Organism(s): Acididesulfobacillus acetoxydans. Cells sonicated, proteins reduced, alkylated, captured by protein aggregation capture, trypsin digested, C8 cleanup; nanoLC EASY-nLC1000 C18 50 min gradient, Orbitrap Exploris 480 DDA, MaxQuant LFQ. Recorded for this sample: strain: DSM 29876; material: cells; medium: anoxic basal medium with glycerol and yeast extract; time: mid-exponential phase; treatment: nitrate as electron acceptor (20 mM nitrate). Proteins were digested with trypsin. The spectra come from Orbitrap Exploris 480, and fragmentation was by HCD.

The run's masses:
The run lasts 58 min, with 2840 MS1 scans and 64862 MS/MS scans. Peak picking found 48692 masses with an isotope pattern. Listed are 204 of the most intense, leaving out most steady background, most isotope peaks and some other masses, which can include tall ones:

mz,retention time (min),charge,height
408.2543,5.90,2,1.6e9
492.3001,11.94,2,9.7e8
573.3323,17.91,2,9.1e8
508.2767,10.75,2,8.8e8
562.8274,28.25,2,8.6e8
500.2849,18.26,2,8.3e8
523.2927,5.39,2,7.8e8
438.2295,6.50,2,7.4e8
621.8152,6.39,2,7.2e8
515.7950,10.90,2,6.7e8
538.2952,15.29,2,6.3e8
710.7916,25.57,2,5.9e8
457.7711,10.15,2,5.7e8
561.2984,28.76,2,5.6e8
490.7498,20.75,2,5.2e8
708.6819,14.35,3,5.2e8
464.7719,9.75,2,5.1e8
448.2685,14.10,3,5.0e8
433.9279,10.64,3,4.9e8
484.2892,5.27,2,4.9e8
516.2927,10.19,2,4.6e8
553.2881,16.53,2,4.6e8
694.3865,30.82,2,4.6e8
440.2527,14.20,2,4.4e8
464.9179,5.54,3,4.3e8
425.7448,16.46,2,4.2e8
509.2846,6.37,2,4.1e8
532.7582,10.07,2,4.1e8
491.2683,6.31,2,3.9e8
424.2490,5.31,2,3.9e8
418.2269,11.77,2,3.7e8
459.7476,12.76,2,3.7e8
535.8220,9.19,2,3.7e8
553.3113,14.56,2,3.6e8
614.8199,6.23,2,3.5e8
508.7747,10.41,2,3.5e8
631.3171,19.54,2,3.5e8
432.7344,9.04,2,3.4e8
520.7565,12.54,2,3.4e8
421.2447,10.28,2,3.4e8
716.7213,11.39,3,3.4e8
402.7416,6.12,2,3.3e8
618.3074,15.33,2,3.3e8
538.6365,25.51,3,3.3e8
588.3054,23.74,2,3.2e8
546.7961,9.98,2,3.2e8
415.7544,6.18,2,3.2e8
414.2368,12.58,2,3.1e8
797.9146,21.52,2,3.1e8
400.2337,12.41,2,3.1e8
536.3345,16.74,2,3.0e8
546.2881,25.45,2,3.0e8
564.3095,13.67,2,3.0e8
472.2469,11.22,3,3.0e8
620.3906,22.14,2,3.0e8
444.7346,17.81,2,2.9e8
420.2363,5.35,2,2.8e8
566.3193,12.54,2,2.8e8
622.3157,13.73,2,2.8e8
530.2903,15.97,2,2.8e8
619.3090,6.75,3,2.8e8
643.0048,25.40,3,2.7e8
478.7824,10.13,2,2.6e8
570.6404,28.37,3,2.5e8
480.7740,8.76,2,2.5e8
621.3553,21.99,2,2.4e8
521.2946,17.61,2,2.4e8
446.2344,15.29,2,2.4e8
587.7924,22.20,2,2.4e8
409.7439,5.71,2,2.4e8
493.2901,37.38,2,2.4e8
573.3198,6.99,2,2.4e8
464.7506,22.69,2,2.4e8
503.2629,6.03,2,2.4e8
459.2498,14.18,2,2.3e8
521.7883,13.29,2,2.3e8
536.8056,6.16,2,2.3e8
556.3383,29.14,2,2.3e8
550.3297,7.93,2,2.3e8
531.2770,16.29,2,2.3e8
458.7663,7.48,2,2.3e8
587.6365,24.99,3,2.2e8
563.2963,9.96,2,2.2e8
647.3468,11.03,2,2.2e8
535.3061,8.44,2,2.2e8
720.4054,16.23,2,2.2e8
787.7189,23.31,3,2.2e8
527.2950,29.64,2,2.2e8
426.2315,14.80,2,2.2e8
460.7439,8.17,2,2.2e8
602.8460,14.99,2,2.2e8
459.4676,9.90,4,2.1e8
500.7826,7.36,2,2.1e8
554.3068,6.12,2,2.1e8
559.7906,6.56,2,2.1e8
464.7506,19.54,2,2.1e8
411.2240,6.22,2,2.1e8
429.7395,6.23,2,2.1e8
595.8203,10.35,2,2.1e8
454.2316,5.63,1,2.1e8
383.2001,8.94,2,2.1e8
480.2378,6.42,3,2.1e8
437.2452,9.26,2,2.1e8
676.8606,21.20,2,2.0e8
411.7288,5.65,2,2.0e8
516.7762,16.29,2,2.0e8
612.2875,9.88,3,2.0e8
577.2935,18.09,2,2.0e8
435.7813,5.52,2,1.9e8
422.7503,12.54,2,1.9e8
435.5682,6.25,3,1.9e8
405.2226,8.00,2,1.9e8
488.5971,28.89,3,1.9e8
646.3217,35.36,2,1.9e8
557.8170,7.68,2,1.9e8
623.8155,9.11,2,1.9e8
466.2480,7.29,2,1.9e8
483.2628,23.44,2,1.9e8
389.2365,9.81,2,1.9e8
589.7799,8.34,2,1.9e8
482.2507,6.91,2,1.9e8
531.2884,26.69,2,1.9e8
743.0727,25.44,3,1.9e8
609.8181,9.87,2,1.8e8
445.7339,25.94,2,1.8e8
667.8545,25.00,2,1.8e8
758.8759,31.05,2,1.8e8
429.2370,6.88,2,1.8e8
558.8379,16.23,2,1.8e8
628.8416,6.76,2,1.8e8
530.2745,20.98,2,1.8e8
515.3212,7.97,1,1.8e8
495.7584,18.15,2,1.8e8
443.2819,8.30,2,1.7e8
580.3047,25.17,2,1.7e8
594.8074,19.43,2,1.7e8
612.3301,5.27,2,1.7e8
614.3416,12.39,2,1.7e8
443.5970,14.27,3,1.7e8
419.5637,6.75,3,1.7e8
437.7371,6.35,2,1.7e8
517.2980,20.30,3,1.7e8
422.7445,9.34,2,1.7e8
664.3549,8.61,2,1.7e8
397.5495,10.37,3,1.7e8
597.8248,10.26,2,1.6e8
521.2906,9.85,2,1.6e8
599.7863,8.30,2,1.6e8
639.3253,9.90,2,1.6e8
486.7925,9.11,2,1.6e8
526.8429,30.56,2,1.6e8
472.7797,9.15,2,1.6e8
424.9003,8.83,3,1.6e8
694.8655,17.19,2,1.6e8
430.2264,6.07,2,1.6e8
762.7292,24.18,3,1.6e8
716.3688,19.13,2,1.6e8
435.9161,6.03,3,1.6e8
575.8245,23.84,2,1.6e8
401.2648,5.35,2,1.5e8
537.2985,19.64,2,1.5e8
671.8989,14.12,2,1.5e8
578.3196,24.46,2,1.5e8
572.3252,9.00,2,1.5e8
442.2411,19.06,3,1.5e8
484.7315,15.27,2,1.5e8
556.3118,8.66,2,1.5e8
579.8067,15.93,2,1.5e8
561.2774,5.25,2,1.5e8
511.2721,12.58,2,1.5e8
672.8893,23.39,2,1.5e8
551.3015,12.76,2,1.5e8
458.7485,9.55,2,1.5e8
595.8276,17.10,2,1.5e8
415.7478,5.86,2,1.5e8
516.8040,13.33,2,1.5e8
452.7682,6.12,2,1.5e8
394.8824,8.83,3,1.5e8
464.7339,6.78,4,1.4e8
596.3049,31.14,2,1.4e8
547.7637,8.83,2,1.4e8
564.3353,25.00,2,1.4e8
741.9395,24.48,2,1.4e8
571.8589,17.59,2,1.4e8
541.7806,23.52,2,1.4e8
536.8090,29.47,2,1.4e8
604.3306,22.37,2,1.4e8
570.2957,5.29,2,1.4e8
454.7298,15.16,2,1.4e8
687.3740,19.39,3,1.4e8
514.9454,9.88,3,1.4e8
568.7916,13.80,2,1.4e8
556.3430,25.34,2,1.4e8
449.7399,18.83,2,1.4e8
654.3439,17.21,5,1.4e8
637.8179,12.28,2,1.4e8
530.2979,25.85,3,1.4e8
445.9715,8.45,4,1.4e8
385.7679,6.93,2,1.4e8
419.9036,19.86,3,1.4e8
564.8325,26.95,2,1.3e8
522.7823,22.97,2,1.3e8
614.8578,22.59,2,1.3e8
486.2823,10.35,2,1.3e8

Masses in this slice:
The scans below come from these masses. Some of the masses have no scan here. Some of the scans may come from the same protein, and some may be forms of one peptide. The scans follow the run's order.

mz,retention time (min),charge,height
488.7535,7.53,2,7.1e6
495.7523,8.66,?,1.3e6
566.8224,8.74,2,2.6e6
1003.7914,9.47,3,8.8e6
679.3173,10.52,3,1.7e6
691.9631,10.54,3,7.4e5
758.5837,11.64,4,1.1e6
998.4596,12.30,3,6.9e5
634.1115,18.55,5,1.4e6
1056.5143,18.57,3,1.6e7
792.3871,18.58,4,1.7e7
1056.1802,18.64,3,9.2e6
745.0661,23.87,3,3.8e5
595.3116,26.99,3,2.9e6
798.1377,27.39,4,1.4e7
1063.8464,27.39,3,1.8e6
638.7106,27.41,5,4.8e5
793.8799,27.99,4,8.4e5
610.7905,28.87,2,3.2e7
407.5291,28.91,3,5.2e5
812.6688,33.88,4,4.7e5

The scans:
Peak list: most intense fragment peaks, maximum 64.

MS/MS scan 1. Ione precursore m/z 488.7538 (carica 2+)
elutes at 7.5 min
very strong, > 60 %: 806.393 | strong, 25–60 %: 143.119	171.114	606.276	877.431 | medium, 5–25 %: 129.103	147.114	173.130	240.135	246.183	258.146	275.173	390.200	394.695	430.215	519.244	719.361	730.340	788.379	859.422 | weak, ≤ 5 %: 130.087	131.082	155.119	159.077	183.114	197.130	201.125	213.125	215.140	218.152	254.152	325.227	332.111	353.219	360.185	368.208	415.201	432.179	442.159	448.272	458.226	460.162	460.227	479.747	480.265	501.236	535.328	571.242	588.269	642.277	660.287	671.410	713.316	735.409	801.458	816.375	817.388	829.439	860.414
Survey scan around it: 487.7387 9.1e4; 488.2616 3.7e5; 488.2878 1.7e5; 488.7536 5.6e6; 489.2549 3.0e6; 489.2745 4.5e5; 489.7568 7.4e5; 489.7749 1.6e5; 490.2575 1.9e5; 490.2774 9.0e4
Assignments: 129.103 is y1-18 | 130.087 is y1-17 | 131.082 is int. AS-28 | 143.119 is a2 | 147.114 is y1 | 159.077 is int. AS | 171.114 is b2 | 201.125 is y2-17 | 218.152 is y2 | 240.135 is b3-18 | 258.146 is b3 | 275.173 is y3 | 332.111 is int. SED | 353.219 is b4-18 | 360.185 is y7(2+) | 390.200 is y4 | 394.695 is y8-18(2+) | 430.215 is y9-18(2+) | 479.747 is precursor-18(2+) | 501.236 is y5-18 | 519.244 is y5 | 588.269 is y6-18 | 606.276 is y6 | 719.361 is y7 | 788.379 is y8-18 | 806.393 is y8 | 859.422 is y9-18 | 877.431 is y9
Peptide matches:
1) VASLSEDGAK: 99%

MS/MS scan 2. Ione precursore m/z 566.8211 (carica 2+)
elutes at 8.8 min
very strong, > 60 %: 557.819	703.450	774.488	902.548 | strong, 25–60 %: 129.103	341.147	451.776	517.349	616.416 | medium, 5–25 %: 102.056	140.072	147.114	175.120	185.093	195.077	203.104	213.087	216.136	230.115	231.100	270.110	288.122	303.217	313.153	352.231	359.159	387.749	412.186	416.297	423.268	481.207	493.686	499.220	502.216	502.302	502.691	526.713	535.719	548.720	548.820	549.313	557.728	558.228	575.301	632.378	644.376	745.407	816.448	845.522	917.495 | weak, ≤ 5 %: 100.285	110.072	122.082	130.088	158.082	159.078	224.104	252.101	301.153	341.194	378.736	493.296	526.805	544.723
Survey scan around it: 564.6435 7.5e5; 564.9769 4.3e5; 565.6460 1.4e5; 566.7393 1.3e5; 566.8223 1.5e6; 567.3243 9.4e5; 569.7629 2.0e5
Assignments: 102.056 is a1 | 159.078 is int. TG | 175.120 is y1 | 203.104 is a2 | 213.087 is b2-18 | 230.115 is int. TGA | 231.100 is b2 | 270.110 is b3-18 | 288.122 is b3 | 301.153 is int. TGAA | 303.217 is y2 | 341.147 is b4-18 | 352.231 is y6(2+) | 359.159 is b4 | 387.749 is y7(2+) | 412.186 is b5-18 | 416.297 is y3 | 423.268 is y8(2+) | 451.776 is y9(2+) | 493.296 is y10-18(2+) | 499.220 is b6-18 | 502.302 is y10(2+) | 517.349 is y4 | 557.819 is precursor-18(2+) | 616.416 is y5 | 703.450 is y6 | 774.488 is y7 | 845.522 is y8 | 902.548 is y9
Peptide matches:
1) ETGAASVTLKR: 99%
Likely co-fragmented peptide: SKTAGIAMTPR, charge 2, m/z 566.81; its peaks: 216.136 is b2 | 575.301 is y5 | 745.407 is y7 | 816.448 is y8 | 917.495 is y9

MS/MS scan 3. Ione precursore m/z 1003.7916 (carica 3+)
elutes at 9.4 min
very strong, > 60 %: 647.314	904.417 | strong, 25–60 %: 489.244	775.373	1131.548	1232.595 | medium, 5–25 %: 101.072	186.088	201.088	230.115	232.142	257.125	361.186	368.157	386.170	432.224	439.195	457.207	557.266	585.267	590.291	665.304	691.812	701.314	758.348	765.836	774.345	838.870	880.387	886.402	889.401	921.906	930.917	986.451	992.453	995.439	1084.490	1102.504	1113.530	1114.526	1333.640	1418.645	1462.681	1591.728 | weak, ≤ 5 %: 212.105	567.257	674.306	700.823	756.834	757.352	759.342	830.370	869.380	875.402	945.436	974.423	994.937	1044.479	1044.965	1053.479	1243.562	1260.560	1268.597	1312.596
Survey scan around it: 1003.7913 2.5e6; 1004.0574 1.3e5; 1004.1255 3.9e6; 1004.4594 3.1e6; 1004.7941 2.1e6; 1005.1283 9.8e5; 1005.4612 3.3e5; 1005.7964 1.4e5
Assignments: 101.072 is imm(Q) | 186.088 is int. GQ | 201.088 is b2 | 230.115 is a3 | 232.142 is y2 | 257.125 is int. AGQ | 361.186 is y3 | 368.157 is b4-18 | 386.170 is b4 | 432.224 is y4 | 439.195 is b5-18 | 457.207 is b5 | 489.244 is y5 | 557.266 is y11-18(2+) | 567.257 is b6-18 | 585.267 is b6 | 590.291 is y6 | 647.314 is y7 | 665.304 is b14-18(2+) | 674.306 is b14(2+) | 700.823 is b15-18(2+) | 701.314 is b15-17(2+) | 758.348 is y8-17 | 765.836 is b16-17(2+) | 774.345 is b16(2+) | 775.373 is y8 | 838.870 is b17(2+) | 875.402 is y17(2+) | 880.387 is b18-18(2+) | 886.402 is y9-18 | 904.417 is y9 | 930.917 is b19-18(2+) | 945.436 is y19-18(2+) | 986.451 is y10-17 | 994.937 is b20-18(2+) | 995.439 is b20-17(2+) | 1044.479 is b21-18(2+) | 1044.965 is b21-17(2+) | 1053.479 is b21(2+) | 1084.490 is b11-18 | 1102.504 is b11 | 1113.530 is y11-18 | 1114.526 is y11-17 | 1131.548 is y11 | 1232.595 is y12 | 1260.560 is b13 | 1312.596 is y26(2+) | 1333.640 is y13 | 1418.645 is b15 | 1462.681 is y14 | 1591.728 is y15
Peptide matches:
1) EAGQAQM(+15.99)NKGAGTSAEETTQVEQGTGAEGR: 99%

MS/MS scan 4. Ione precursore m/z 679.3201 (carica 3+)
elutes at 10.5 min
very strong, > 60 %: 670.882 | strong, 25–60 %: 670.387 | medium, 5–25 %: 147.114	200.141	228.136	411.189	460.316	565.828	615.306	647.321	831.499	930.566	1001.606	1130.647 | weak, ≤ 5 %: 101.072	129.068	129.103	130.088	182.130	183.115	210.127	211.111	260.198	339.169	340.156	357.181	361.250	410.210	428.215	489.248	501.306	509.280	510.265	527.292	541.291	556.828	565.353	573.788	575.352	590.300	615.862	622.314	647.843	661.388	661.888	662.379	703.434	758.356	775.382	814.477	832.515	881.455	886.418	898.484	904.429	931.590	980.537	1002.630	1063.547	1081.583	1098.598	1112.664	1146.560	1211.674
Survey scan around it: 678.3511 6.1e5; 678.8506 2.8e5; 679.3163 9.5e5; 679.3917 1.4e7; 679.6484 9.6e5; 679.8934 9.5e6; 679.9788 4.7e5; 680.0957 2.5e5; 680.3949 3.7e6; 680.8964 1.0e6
Compared with scan 3, this peptide measures about 973.41 Da lighter. Shared peaks include scan 3's y5, y6, y7, y8 and y9.
Assignments: 101.072 is a2 | 129.068 is b2 | 489.248 is y5 | 590.300 is y6 | 647.321 is y7 | 758.356 is y8-17 | 775.382 is y8 | 886.418 is y9-18 | 904.429 is y9
Peptide matches:
1) GAGTSAEETTQVEQGTGAEGR: 90%
Likely co-fragmented peptide: QVEAVQKDVTIK, charge 2, m/z 679.39; its peaks: 147.114 is y1 | 228.136 is b2 | 357.181 is b3 | 361.250 is y3 | 527.292 is b5 | 575.352 is y5 | 898.484 is b8 | 1098.598 is b10

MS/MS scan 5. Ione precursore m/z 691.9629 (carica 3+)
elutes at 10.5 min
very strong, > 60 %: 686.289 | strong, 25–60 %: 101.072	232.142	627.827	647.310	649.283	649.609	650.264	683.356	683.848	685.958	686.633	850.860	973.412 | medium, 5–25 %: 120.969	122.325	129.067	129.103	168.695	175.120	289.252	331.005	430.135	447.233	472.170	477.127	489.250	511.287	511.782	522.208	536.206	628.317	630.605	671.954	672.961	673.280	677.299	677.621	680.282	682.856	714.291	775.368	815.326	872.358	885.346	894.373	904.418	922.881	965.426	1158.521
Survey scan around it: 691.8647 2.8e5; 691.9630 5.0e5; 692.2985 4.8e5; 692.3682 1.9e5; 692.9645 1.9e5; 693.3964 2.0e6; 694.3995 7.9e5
Relative to scan 4, this peptide measures about 37.93 Da heavier. Recurring here: scan 4's b2, y5, y7, y8 and y9.
Assignments: 101.072 is a2 | 129.067 is b2 | 175.120 is y1 | 232.142 is y2 | 489.250 is y5 | 647.310 is y7 | 672.961 is y20(3+) | 685.958 is precursor-18(3+) | 686.289 is precursor-17(3+) | 775.368 is y8 | 850.860 is y16(2+) | 894.373 is y17(2+) | 904.418 is y9 | 973.412 is y19(2+)
Peptide matches:
1) GAGTSAEETTQVEQGTGAEGR, carrying a calcium ion in place of two protons (+37.947 Da) at an undetermined site: 90%

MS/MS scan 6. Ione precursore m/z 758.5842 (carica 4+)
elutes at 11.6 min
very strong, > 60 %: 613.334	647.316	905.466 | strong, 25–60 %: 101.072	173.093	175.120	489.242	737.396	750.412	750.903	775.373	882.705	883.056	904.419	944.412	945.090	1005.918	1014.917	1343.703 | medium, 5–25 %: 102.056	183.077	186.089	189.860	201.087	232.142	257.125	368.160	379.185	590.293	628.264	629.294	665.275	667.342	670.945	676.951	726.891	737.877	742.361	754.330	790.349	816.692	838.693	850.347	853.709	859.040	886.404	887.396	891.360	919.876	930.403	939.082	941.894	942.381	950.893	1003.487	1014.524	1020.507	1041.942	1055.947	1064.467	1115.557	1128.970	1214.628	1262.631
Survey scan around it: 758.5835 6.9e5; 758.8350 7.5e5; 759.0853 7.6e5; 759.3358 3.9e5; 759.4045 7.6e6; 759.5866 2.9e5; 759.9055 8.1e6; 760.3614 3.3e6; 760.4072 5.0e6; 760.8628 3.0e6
Assignments: 101.072 is imm(Q) | 102.056 is a1 | 173.093 is a2 | 175.120 is y1 | 183.077 is b2-18 | 186.089 is int. GQ | 201.087 is b2 | 232.142 is y2 | 257.125 is int. AGQ | 368.160 is b4-18 | 379.185 is y8-18(2+) | 489.242 is y5 | 590.293 is y6 | 629.294 is y7-18 | 647.316 is y7 | 754.330 is precursor-17(4+) | 775.373 is y8 | 859.040 is y25(3+) | 886.404 is y9-18 | 887.396 is y9-17 | 891.360 is b18-18(2+) | 904.419 is y9 | 941.894 is b19-18(2+) | 942.381 is b19-17(2+) | 944.412 is y28(3+) | 950.893 is b19(2+) | 1003.487 is y10 | 1005.918 is b20-18(2+) | 1014.917 is b20(2+) | 1055.947 is b21-17(2+) | 1064.467 is b21(2+) | 1128.970 is b22(2+)
Peptide matches:
1) EAGQAQMNKGAGTSAEETTQVEQGTGAEGR plus a calcium ion in place of two protons (+37.947 Da), site not determined: 40%

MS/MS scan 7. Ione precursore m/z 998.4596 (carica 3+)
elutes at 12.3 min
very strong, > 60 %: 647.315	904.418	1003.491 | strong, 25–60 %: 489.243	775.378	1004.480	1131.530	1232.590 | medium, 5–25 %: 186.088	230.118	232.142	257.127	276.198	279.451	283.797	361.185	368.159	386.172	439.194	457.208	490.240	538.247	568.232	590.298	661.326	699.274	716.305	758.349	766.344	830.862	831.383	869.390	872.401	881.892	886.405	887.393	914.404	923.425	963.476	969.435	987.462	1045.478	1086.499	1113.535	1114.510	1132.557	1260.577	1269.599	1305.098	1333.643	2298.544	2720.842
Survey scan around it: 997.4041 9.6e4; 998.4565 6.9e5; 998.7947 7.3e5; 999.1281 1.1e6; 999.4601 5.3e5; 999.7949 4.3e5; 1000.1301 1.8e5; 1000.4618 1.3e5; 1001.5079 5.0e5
Against scan 3, the neutral mass is about 16.00 Da lighter. Shared peaks include scan 3's y5, y6, y7, y8, y9, y11, y12 and y13. Moved by the same mass, divided by the ion's charge: that scan's b11 to 1086.499, b16(2+) to 766.344, b17(2+) to 830.862, b21(2+) to 1045.478.
Assignments: 186.088 is int. GQ | 230.118 is a3 | 232.142 is y2 | 257.127 is int. AGQ | 361.185 is y3 | 368.159 is b4-18 | 386.172 is b4 | 439.194 is b5-18 | 457.208 is b5 | 489.243 is y5 | 568.232 is b6-17 | 590.298 is y6 | 647.315 is y7 | 699.274 is b7-17 | 716.305 is b7 | 758.349 is y8-17 | 766.344 is b16(2+) | 775.378 is y8 | 830.862 is b17(2+) | 872.401 is b18-18(2+) | 886.405 is y9-18 | 887.393 is y9-17 | 904.418 is y9 | 1003.491 is y10 | 1045.478 is b21(2+) | 1086.499 is b11 | 1113.535 is y11-18 | 1114.510 is y11-17 | 1131.530 is y11 | 1232.590 is y12 | 1260.577 is y25-17(2+) | 1333.643 is y13
Peptide matches:
1) EAGQAQMNKGAGTSAEETTQVEQGTGAEGR: 99%

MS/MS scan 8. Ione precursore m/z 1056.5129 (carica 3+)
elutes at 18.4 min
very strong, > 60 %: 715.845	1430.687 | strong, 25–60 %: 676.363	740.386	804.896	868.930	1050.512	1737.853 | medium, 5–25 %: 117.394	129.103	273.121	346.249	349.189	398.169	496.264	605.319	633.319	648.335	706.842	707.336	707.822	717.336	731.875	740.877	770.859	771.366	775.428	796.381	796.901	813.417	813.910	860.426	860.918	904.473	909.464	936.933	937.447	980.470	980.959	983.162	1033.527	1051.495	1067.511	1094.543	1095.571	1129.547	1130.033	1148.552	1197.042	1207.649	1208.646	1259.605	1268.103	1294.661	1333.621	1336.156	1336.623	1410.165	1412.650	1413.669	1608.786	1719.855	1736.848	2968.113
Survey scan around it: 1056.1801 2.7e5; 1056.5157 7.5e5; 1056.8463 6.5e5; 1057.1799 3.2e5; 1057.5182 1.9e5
Assignments: 129.103 is y1-18 | 273.121 is int. SGQ | 346.249 is y3 | 349.189 is b3 | 398.169 is int. PGQD | 496.264 is b4 | 605.319 is a5 | 633.319 is b5 | 676.363 is y6 | 706.842 is y13-18(2+) | 707.336 is y13-17(2+) | 715.845 is y13(2+) | 731.875 is b13-17(2+) | 740.386 is b13(2+) | 770.859 is y14-18(2+) | 771.366 is y14-17(2+) | 775.428 is y7 | 796.381 is b6 | 804.896 is b14(2+) | 860.426 is b15-17(2+) | 868.930 is b15(2+) | 904.473 is y8 | 909.464 is b7 | 936.933 is y17(2+) | 937.447 is b17-17(2+) | 980.470 is y18(2+) | 1033.527 is y9 | 1050.512 is precursor-17(3+) | 1067.511 is b19(2+) | 1094.543 is b9 | 1129.547 is y21(2+) | 1148.552 is y10 | 1207.649 is b10 | 1208.646 is b10 iso1 | 1259.605 is y11-17 | 1294.661 is b11 | 1333.621 is y12 | 1336.156 is y24(2+) | 1412.650 is y13-18 | 1413.669 is y13-17 | 1430.687 is y13 | 1608.786 is b14 | 1719.855 is b15-17 | 1736.848 is b15 | 1737.853 is b15 iso1
Peptide matches:
1) YGKFHYLGQLSGQEQPGQDEEVSQDKAK isolated at M+1: 85%

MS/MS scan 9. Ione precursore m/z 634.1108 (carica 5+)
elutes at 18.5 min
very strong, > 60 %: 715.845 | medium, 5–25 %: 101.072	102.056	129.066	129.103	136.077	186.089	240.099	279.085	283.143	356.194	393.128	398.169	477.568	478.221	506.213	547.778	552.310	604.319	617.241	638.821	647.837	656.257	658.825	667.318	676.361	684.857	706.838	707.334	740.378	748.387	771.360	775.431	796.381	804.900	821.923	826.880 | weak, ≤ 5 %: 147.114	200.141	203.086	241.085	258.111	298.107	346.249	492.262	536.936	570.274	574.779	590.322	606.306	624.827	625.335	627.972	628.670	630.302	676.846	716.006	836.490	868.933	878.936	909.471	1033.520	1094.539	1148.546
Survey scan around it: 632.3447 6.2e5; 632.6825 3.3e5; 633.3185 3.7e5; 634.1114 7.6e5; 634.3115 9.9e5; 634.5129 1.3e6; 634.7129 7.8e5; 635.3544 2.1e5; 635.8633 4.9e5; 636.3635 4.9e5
Assignments: 101.072 is imm(Q) | 102.056 is imm(E) | 129.103 is y1-18 | 136.077 is imm(Y) | 147.114 is y1 | 186.089 is int. GQ | 200.141 is y2-18 | 203.086 is b2-18 | 240.099 is int. QE-18 | 258.111 is int. QE | 283.143 is int. QPG | 346.249 is y3 | 398.169 is int. PGQD | 477.568 is y13(3+) | 536.936 is b14(3+) | 547.778 is b9(2+) | 574.779 is y10(2+) | 604.319 is b10(2+) | 630.302 is y11-17(2+) | 638.821 is b11-18(2+) | 647.837 is b11(2+) | 656.257 is int. PGQDEE | 667.318 is y12(2+) | 676.361 is y6 | 706.838 is y13-18(2+) | 707.334 is y13-17(2+) | 715.845 is y13(2+) | 740.378 is b13(2+) | 771.360 is y14-17(2+) | 775.431 is y7 | 796.381 is b6 | 804.900 is b14(2+) | 868.933 is b15(2+) | 909.471 is b7 | 1033.520 is y9 | 1094.539 is b9 | 1148.546 is y10
Peptide matches:
1) YGKFHYLGQLSGQEQPGQDEEVSQDKAK: 99%

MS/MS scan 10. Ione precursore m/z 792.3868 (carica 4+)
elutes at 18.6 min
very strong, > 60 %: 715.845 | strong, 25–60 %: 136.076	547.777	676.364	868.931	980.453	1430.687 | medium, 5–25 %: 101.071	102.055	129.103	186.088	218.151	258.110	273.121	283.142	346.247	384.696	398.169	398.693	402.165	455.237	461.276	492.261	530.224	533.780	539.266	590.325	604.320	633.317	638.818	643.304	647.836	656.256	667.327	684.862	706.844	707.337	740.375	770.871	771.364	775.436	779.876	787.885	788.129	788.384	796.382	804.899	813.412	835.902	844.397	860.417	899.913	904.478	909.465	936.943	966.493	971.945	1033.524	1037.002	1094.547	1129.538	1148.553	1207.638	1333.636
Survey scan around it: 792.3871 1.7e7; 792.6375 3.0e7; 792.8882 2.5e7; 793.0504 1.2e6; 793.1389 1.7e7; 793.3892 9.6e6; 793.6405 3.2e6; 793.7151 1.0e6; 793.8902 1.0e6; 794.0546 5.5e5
The same neutral mass as scan 9, at another charge and at about the same time. Recurring here: scan 9's b14(2+), b15(2+), y3, y6, y7, y9, y10 and y13(2+).
Assignments: 101.071 is imm(Q) | 102.055 is imm(E) | 129.103 is y1-18 | 136.076 is imm(Y) | 186.088 is int. GQ | 218.151 is y2 | 258.110 is int. QE | 273.121 is int. SGQ | 283.142 is int. QPG | 346.247 is y3 | 398.169 is int. PGQD | 398.693 is b6(2+) | 402.165 is int. SGQE | 455.237 is b7(2+) | 461.276 is y4 | 539.266 is b9-17(2+) | 547.777 is b9(2+) | 604.320 is b10(2+) | 633.317 is b5 | 647.836 is b11(2+) | 656.256 is int. PGQDEE | 676.364 is y6 | 706.844 is y13-18(2+) | 707.337 is y13-17(2+) | 715.845 is y13(2+) | 740.375 is b13(2+) | 770.871 is y14-18(2+) | 771.364 is y14-17(2+) | 775.436 is y7 | 779.876 is y14(2+) | 787.885 is precursor-18(4+) | 788.129 is precursor-17(4+) | 788.384 is precursor-17(4+) iso1 | 796.382 is b6 | 804.899 is b14(2+) | 844.397 is y15(2+) | 860.417 is b15-17(2+) | 868.931 is b15(2+) | 899.913 is y16-17(2+) | 904.478 is y8 | 909.465 is b7 | 936.943 is y17(2+) | 966.493 is b8 | 971.945 is y18-17(2+) | 980.453 is y18(2+) | 1033.524 is y9 | 1037.002 is y19(2+) | 1094.547 is b9 | 1129.538 is y21(2+) | 1148.553 is y10 | 1207.638 is b10 | 1333.636 is y12 | 1430.687 is y13
Peptide matches:
1) YGKFHYLGQLSGQEQPGQDEEVSQDKAK: 99%

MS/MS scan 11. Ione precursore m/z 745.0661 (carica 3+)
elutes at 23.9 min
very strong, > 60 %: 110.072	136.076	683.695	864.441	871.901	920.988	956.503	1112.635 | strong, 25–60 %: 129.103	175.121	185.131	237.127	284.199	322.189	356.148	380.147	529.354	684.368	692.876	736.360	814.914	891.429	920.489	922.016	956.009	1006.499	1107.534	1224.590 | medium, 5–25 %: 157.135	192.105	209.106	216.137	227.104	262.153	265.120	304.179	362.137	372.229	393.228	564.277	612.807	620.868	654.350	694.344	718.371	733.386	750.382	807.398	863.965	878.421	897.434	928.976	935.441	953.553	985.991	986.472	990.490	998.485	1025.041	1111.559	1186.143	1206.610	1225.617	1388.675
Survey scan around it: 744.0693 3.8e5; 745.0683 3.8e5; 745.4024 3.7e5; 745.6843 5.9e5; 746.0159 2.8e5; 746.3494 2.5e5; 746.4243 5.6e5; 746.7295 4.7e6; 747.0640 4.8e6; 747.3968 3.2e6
Assignments: 110.072 is imm(H) | 157.135 is a2 | 175.121 is y1 | 185.131 is b2 | 262.153 is y2 | 284.199 is int. ALV | 304.179 is b3-18 | 322.189 is b3 | 393.228 is b4 | 683.695 is y18(3+) | 692.876 is y12(2+) | 750.382 is y13(2+) | 814.914 is y14(2+) | 864.441 is y15(2+) | 920.489 is b17-17(2+) | 920.988 is y16(2+) | 956.503 is y17(2+) | 1025.041 is y18(2+)
Peptide matches:
1) AIHALVEDQVLEVEPGRN(+0.98)SR: 75%
2) AIHALVEDQ(+0.98)VLEVEPGRNSR: 15%
Same sequence; the site is what is uncertain.

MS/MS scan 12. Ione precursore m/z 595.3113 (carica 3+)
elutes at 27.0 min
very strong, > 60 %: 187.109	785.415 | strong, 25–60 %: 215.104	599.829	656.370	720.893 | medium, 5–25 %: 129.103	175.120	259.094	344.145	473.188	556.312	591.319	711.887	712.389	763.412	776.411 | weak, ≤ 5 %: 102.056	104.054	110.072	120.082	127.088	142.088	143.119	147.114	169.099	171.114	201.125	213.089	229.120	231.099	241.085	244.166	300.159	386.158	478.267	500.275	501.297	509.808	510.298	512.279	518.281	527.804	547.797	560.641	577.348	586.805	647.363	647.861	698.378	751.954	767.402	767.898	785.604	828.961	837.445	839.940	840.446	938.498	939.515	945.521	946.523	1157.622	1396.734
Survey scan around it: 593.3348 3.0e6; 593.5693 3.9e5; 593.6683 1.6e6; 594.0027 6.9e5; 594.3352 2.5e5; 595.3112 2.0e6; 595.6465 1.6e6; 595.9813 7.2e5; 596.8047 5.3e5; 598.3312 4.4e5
Assignments: 102.056 is imm(E) | 110.072 is imm(H) | 175.120 is y1 | 187.109 is a2 | 201.125 is int. LS | 215.104 is b2 | 229.120 is int. VE | 231.099 is int. EE-28 | 241.085 is int. EE-18 | 259.094 is int. EE | 344.145 is b3 | 473.188 is b4 | 478.267 is y7(2+) | 500.275 is y3-17 | 527.804 is y8(2+) | 547.797 is y9-17(2+) | 556.312 is y9(2+) | 591.319 is y10-17(2+) | 599.829 is y10(2+) | 647.363 is y11-18(2+) | 647.861 is y11-17(2+) | 656.370 is y11(2+) | 711.887 is y12-18(2+) | 712.389 is y12-18(2+) iso1 | 720.893 is y12(2+) | 776.411 is y13-18(2+) | 785.415 is y13(2+) | 837.445 is y6-17 | 938.498 is y7-17
Peptide matches:
1) DVEELSGVTSHLWRR: 99%

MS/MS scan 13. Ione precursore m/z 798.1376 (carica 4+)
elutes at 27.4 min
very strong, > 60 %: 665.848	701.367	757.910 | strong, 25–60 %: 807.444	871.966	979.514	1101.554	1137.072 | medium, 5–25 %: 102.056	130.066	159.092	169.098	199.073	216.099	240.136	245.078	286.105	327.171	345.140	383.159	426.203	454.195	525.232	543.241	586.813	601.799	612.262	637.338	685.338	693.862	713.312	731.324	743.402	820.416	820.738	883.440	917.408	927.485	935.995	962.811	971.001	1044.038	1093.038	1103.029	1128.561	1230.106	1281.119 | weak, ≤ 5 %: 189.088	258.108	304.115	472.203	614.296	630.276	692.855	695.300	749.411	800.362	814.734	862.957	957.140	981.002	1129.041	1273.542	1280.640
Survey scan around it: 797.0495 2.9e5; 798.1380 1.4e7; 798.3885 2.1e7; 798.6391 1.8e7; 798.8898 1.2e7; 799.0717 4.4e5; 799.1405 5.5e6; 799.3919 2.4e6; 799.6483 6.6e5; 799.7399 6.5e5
Assignments: 102.056 is a1 | 159.092 is imm(W) | 169.098 is int. PA | 189.088 is a2 | 199.073 is b2-18 | 216.099 is int. SQ | 240.136 is int. PAA | 245.078 is int. DE | 258.108 is int. QE | 286.105 is b3-18 | 304.115 is b3 | 345.140 is int. ESQ | 383.159 is b4-18 | 454.195 is b5-18 | 472.203 is b5 | 525.232 is b6-18 | 543.241 is b6 | 586.813 is y11(2+) | 612.262 is b7-18 | 614.296 is int. PAASTW | 630.276 is b7 | 637.338 is y12(2+) | 665.848 is y13(2+) | 692.855 is y14-17(2+) | 701.367 is y14(2+) | 713.312 is b8-18 | 731.324 is b8 | 757.910 is y15(2+) | 807.444 is y16(2+) | 862.957 is y17-18(2+) | 871.966 is y17(2+) | 917.408 is b9 | 927.485 is y18-17(2+) | 935.995 is y18(2+) | 962.811 is y28(3+) | 971.001 is y19-17(2+) | 979.514 is y19(2+) | 1044.038 is y20(2+) | 1093.038 is y21-17(2+) | 1101.554 is y21(2+) | 1128.561 is y22-17(2+) | 1137.072 is y22(2+) | 1230.106 is y23(2+) | 1280.640 is y24(2+)
Peptide matches:
1) ESSPAASTWADESQEVLAGTGERELGGNGRK: 99%

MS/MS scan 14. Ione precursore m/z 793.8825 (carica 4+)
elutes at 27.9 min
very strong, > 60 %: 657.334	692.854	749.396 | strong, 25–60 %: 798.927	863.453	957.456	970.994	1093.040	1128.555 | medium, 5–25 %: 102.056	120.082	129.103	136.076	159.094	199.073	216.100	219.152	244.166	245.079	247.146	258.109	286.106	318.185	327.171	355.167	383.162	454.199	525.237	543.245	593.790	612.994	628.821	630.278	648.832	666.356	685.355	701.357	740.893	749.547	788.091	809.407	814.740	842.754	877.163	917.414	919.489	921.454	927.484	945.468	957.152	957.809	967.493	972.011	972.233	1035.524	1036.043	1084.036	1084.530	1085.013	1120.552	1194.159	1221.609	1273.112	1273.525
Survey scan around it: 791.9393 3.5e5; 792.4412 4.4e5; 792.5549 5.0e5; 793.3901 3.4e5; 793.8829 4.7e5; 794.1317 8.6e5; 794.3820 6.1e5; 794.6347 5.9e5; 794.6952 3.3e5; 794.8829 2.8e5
Assignments: 102.056 is a1 | 129.103 is y1-18 | 159.094 is imm(W) | 199.073 is b2-18 | 216.100 is int. SQ | 245.079 is int. DE | 258.109 is int. QE | 286.106 is b3-18 | 327.171 is int. SPAA | 383.162 is b4-18 | 454.199 is b5-18 | 525.237 is b6-18 | 543.245 is b6 | 628.821 is y12(2+) | 630.278 is b7 | 648.832 is y13-17(2+) | 657.334 is y13(2+) | 692.854 is y14(2+) | 740.893 is y15-17(2+) | 749.396 is y15(2+) | 798.927 is y16(2+) | 814.740 is y23(3+) | 863.453 is y17(2+) | 917.414 is b9 | 927.484 is y18(2+) | 957.152 is y28(3+) | 970.994 is y19(2+) | 1035.524 is y20(2+) | 1084.036 is y21-18(2+) | 1084.530 is y21-17(2+) | 1093.040 is y21(2+) | 1128.555 is y22(2+) | 1221.609 is y23(2+)
Peptide matches:
1) ESSPAASTWADESQEVLAGTGERELGGN(-17.03)GRK: 30%

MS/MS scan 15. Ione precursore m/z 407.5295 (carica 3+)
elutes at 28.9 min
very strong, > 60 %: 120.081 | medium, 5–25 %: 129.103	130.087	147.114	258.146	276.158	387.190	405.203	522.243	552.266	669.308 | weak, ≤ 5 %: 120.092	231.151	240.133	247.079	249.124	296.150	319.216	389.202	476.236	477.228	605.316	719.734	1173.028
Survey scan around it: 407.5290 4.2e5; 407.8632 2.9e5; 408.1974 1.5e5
Assignments: 120.081 is imm(F) | 129.103 is y1-18 | 130.087 is y1-17 | 147.114 is y1 | 247.079 is int. MD | 258.146 is y2-18 | 276.158 is y2 | 387.190 is y3-18 | 389.202 is b3-18 | 405.203 is y3 | 522.243 is b4 | 552.266 is y4 | 669.308 is b5
Peptide matches:
1) KFMDFFEEK: 99%

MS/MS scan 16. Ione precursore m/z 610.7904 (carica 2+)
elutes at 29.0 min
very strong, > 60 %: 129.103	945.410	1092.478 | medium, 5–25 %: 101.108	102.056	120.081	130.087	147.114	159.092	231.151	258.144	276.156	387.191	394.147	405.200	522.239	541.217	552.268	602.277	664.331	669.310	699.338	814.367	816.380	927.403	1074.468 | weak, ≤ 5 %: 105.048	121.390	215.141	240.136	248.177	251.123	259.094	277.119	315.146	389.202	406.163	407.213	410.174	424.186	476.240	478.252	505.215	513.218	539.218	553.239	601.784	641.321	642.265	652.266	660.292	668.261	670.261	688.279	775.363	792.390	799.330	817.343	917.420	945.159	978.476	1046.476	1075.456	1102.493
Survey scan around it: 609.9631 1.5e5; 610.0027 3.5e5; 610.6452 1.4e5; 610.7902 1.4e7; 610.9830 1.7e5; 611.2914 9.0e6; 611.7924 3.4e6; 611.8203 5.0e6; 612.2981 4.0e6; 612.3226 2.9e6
The same neutral mass as scan 15, in a different charge state and at about the same time. Shared peaks include that scan's b4, b5, y1, y2, y3 and y4.
Assignments: 101.108 is a1 | 102.056 is imm(E) | 120.081 is imm(F) | 129.103 is y1-18 | 130.087 is y1-17 | 147.114 is y1 | 248.177 is a2 | 258.144 is y2-18 | 259.094 is int. EE | 276.156 is y2 | 277.119 is int. FE | 387.191 is y3-18 | 389.202 is b3-18 | 394.147 is int. FMD | 405.200 is y3 | 406.163 is int. FEE | 407.213 is b3 | 410.174 is int. DFF | 424.186 is int. FFE | 505.215 is b4-17 | 522.239 is b4 | 539.218 is int. DFFE | 541.217 is int. FMDF | 552.268 is y4 | 601.784 is precursor-18(2+) | 602.277 is precursor-17(2+) | 669.310 is b5 | 699.338 is y5 | 814.367 is y6 | 816.380 is b6 | 927.403 is b7-18 | 1046.476 is a8 | 1074.468 is b8 | 1075.456 is y8-17 | 1092.478 is y8
Peptide matches:
1) KFMDFFEEK: 99%
Likely co-fragmented peptide: ELWQWTTEK, charge 2, m/z 610.81; its peaks: 478.252 is y4 | 664.331 is y5 | 792.390 is y6 | 978.476 is y7

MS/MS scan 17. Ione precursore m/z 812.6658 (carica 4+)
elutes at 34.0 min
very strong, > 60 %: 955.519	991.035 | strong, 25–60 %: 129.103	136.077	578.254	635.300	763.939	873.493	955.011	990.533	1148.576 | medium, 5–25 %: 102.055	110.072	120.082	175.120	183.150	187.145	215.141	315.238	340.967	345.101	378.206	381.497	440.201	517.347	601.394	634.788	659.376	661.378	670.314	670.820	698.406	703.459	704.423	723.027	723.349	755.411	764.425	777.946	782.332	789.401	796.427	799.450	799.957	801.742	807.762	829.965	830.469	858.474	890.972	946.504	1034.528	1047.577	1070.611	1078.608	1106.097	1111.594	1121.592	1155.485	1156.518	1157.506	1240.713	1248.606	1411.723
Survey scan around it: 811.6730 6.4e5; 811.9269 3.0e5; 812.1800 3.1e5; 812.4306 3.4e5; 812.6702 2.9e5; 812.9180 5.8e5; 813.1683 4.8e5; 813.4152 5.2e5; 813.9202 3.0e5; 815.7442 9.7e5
Against scan 2, the neutral mass is about 2115.01 Da heavier. Recurring here: that scan's y1, y4 and y6.
Assignments: 102.055 is imm(E) | 110.072 is imm(H) | 120.082 is imm(F) | 136.077 is imm(Y) | 175.120 is y1 | 440.201 is b8(2+) | 517.347 is y4 | 578.254 is b10(2+) | 634.788 is b11(2+) | 670.314 is b12(2+) | 670.820 is b12(2+) iso1 | 703.459 is y6 | 782.332 is b7 | 829.965 is y15(2+) | 830.469 is y15(2+) iso1 | 873.493 is y16(2+) | 946.504 is y17-17(2+) | 955.011 is y17(2+) | 955.519 is y17(2+) iso1 | 990.533 is y18(2+) | 991.035 is y18(2+) iso1 | 1111.594 is y20(2+) | 1155.485 is b10
Peptide matches:
1) AQMHQGEPFELAYSEIQRETGAASVTLKR: 90%

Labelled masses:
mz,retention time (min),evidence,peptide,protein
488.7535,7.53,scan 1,VASLSEDGAK,Uncharacterized protein (A0A8S0WFQ9)
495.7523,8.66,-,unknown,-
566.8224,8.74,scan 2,ETGAASVTLKR,Uncharacterized protein (A0A8S0WFQ9)
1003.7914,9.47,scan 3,EAGQAQM(+15.99)NKGAGTSAEETTQVEQGTGAEGR,Uncharacterized protein (A0A8S0WFQ9)
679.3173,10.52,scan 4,GAGTSAEETTQVEQGTGAEGR,Uncharacterized protein (A0A8S0WFQ9)
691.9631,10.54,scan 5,GAGTSAEETTQVEQGTGAEGR with a calcium ion in place of two protons (+37.947 Da); the site is not settled,Uncharacterized protein (A0A8S0WFQ9)
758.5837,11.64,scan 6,EAGQAQMNKGAGTSAEETTQVEQGTGAEGR + a calcium ion in place of two protons (+37.947 Da) (site open) (only a guess),"Uncharacterized protein (A0A8S0WFQ9), if the peptide is right"
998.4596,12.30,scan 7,EAGQAQMNKGAGTSAEETTQVEQGTGAEGR,Uncharacterized protein (A0A8S0WFQ9)
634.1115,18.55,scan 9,YGKFHYLGQLSGQEQPGQDEEVSQDKAK,Uncharacterized protein (A0A8S0WFQ9)
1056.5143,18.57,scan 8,YGKFHYLGQLSGQEQPGQDEEVSQDKAK isolated at M+1,Uncharacterized protein (A0A8S0WFQ9)
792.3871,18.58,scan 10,YGKFHYLGQLSGQEQPGQDEEVSQDKAK,Uncharacterized protein (A0A8S0WFQ9)
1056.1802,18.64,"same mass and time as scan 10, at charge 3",YGKFHYLGQLSGQEQPGQDEEVSQDKAK,Uncharacterized protein (A0A8S0WFQ9)
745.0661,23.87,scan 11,AIHALVEDQVLEVEPGRN(+0.98)SR (site uncertain),Uncharacterized protein (A0A8S0WFQ9)
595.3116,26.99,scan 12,DVEELSGVTSHLWRR,Uncharacterized protein (A0A8S0WFQ9)
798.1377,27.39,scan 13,ESSPAASTWADESQEVLAGTGERELGGNGRK,Uncharacterized protein (A0A8S0WFQ9)
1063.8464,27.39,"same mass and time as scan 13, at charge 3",ESSPAASTWADESQEVLAGTGERELGGNGRK,Uncharacterized protein (A0A8S0WFQ9)
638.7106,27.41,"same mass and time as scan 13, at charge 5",ESSPAASTWADESQEVLAGTGERELGGNGRK,Uncharacterized protein (A0A8S0WFQ9)
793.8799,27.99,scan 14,ESSPAASTWADESQEVLAGTGERELGGN(-17.03)GRK (only a guess),"Uncharacterized protein (A0A8S0WFQ9), if the peptide is right"
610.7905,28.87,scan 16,KFMDFFEEK,Uncharacterized protein (A0A8S0WFQ9)
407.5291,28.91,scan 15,KFMDFFEEK,Uncharacterized protein (A0A8S0WFQ9)
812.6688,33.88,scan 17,AQMHQGEPFELAYSEIQRETGAASVTLKR,Uncharacterized protein (A0A8S0WFQ9)

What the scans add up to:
- Scans 1, 2, 3, 4, 5, 7, 8, 9, 10, 11, 12, 13, 15, 16 and 17: 10 peptides of Uncharacterized protein (DEACI_1926, A0A8S0WFQ9). These scans cover residues 10-166 and 184-198 of its 223 residues. Scans 6 and 14 may belong here too.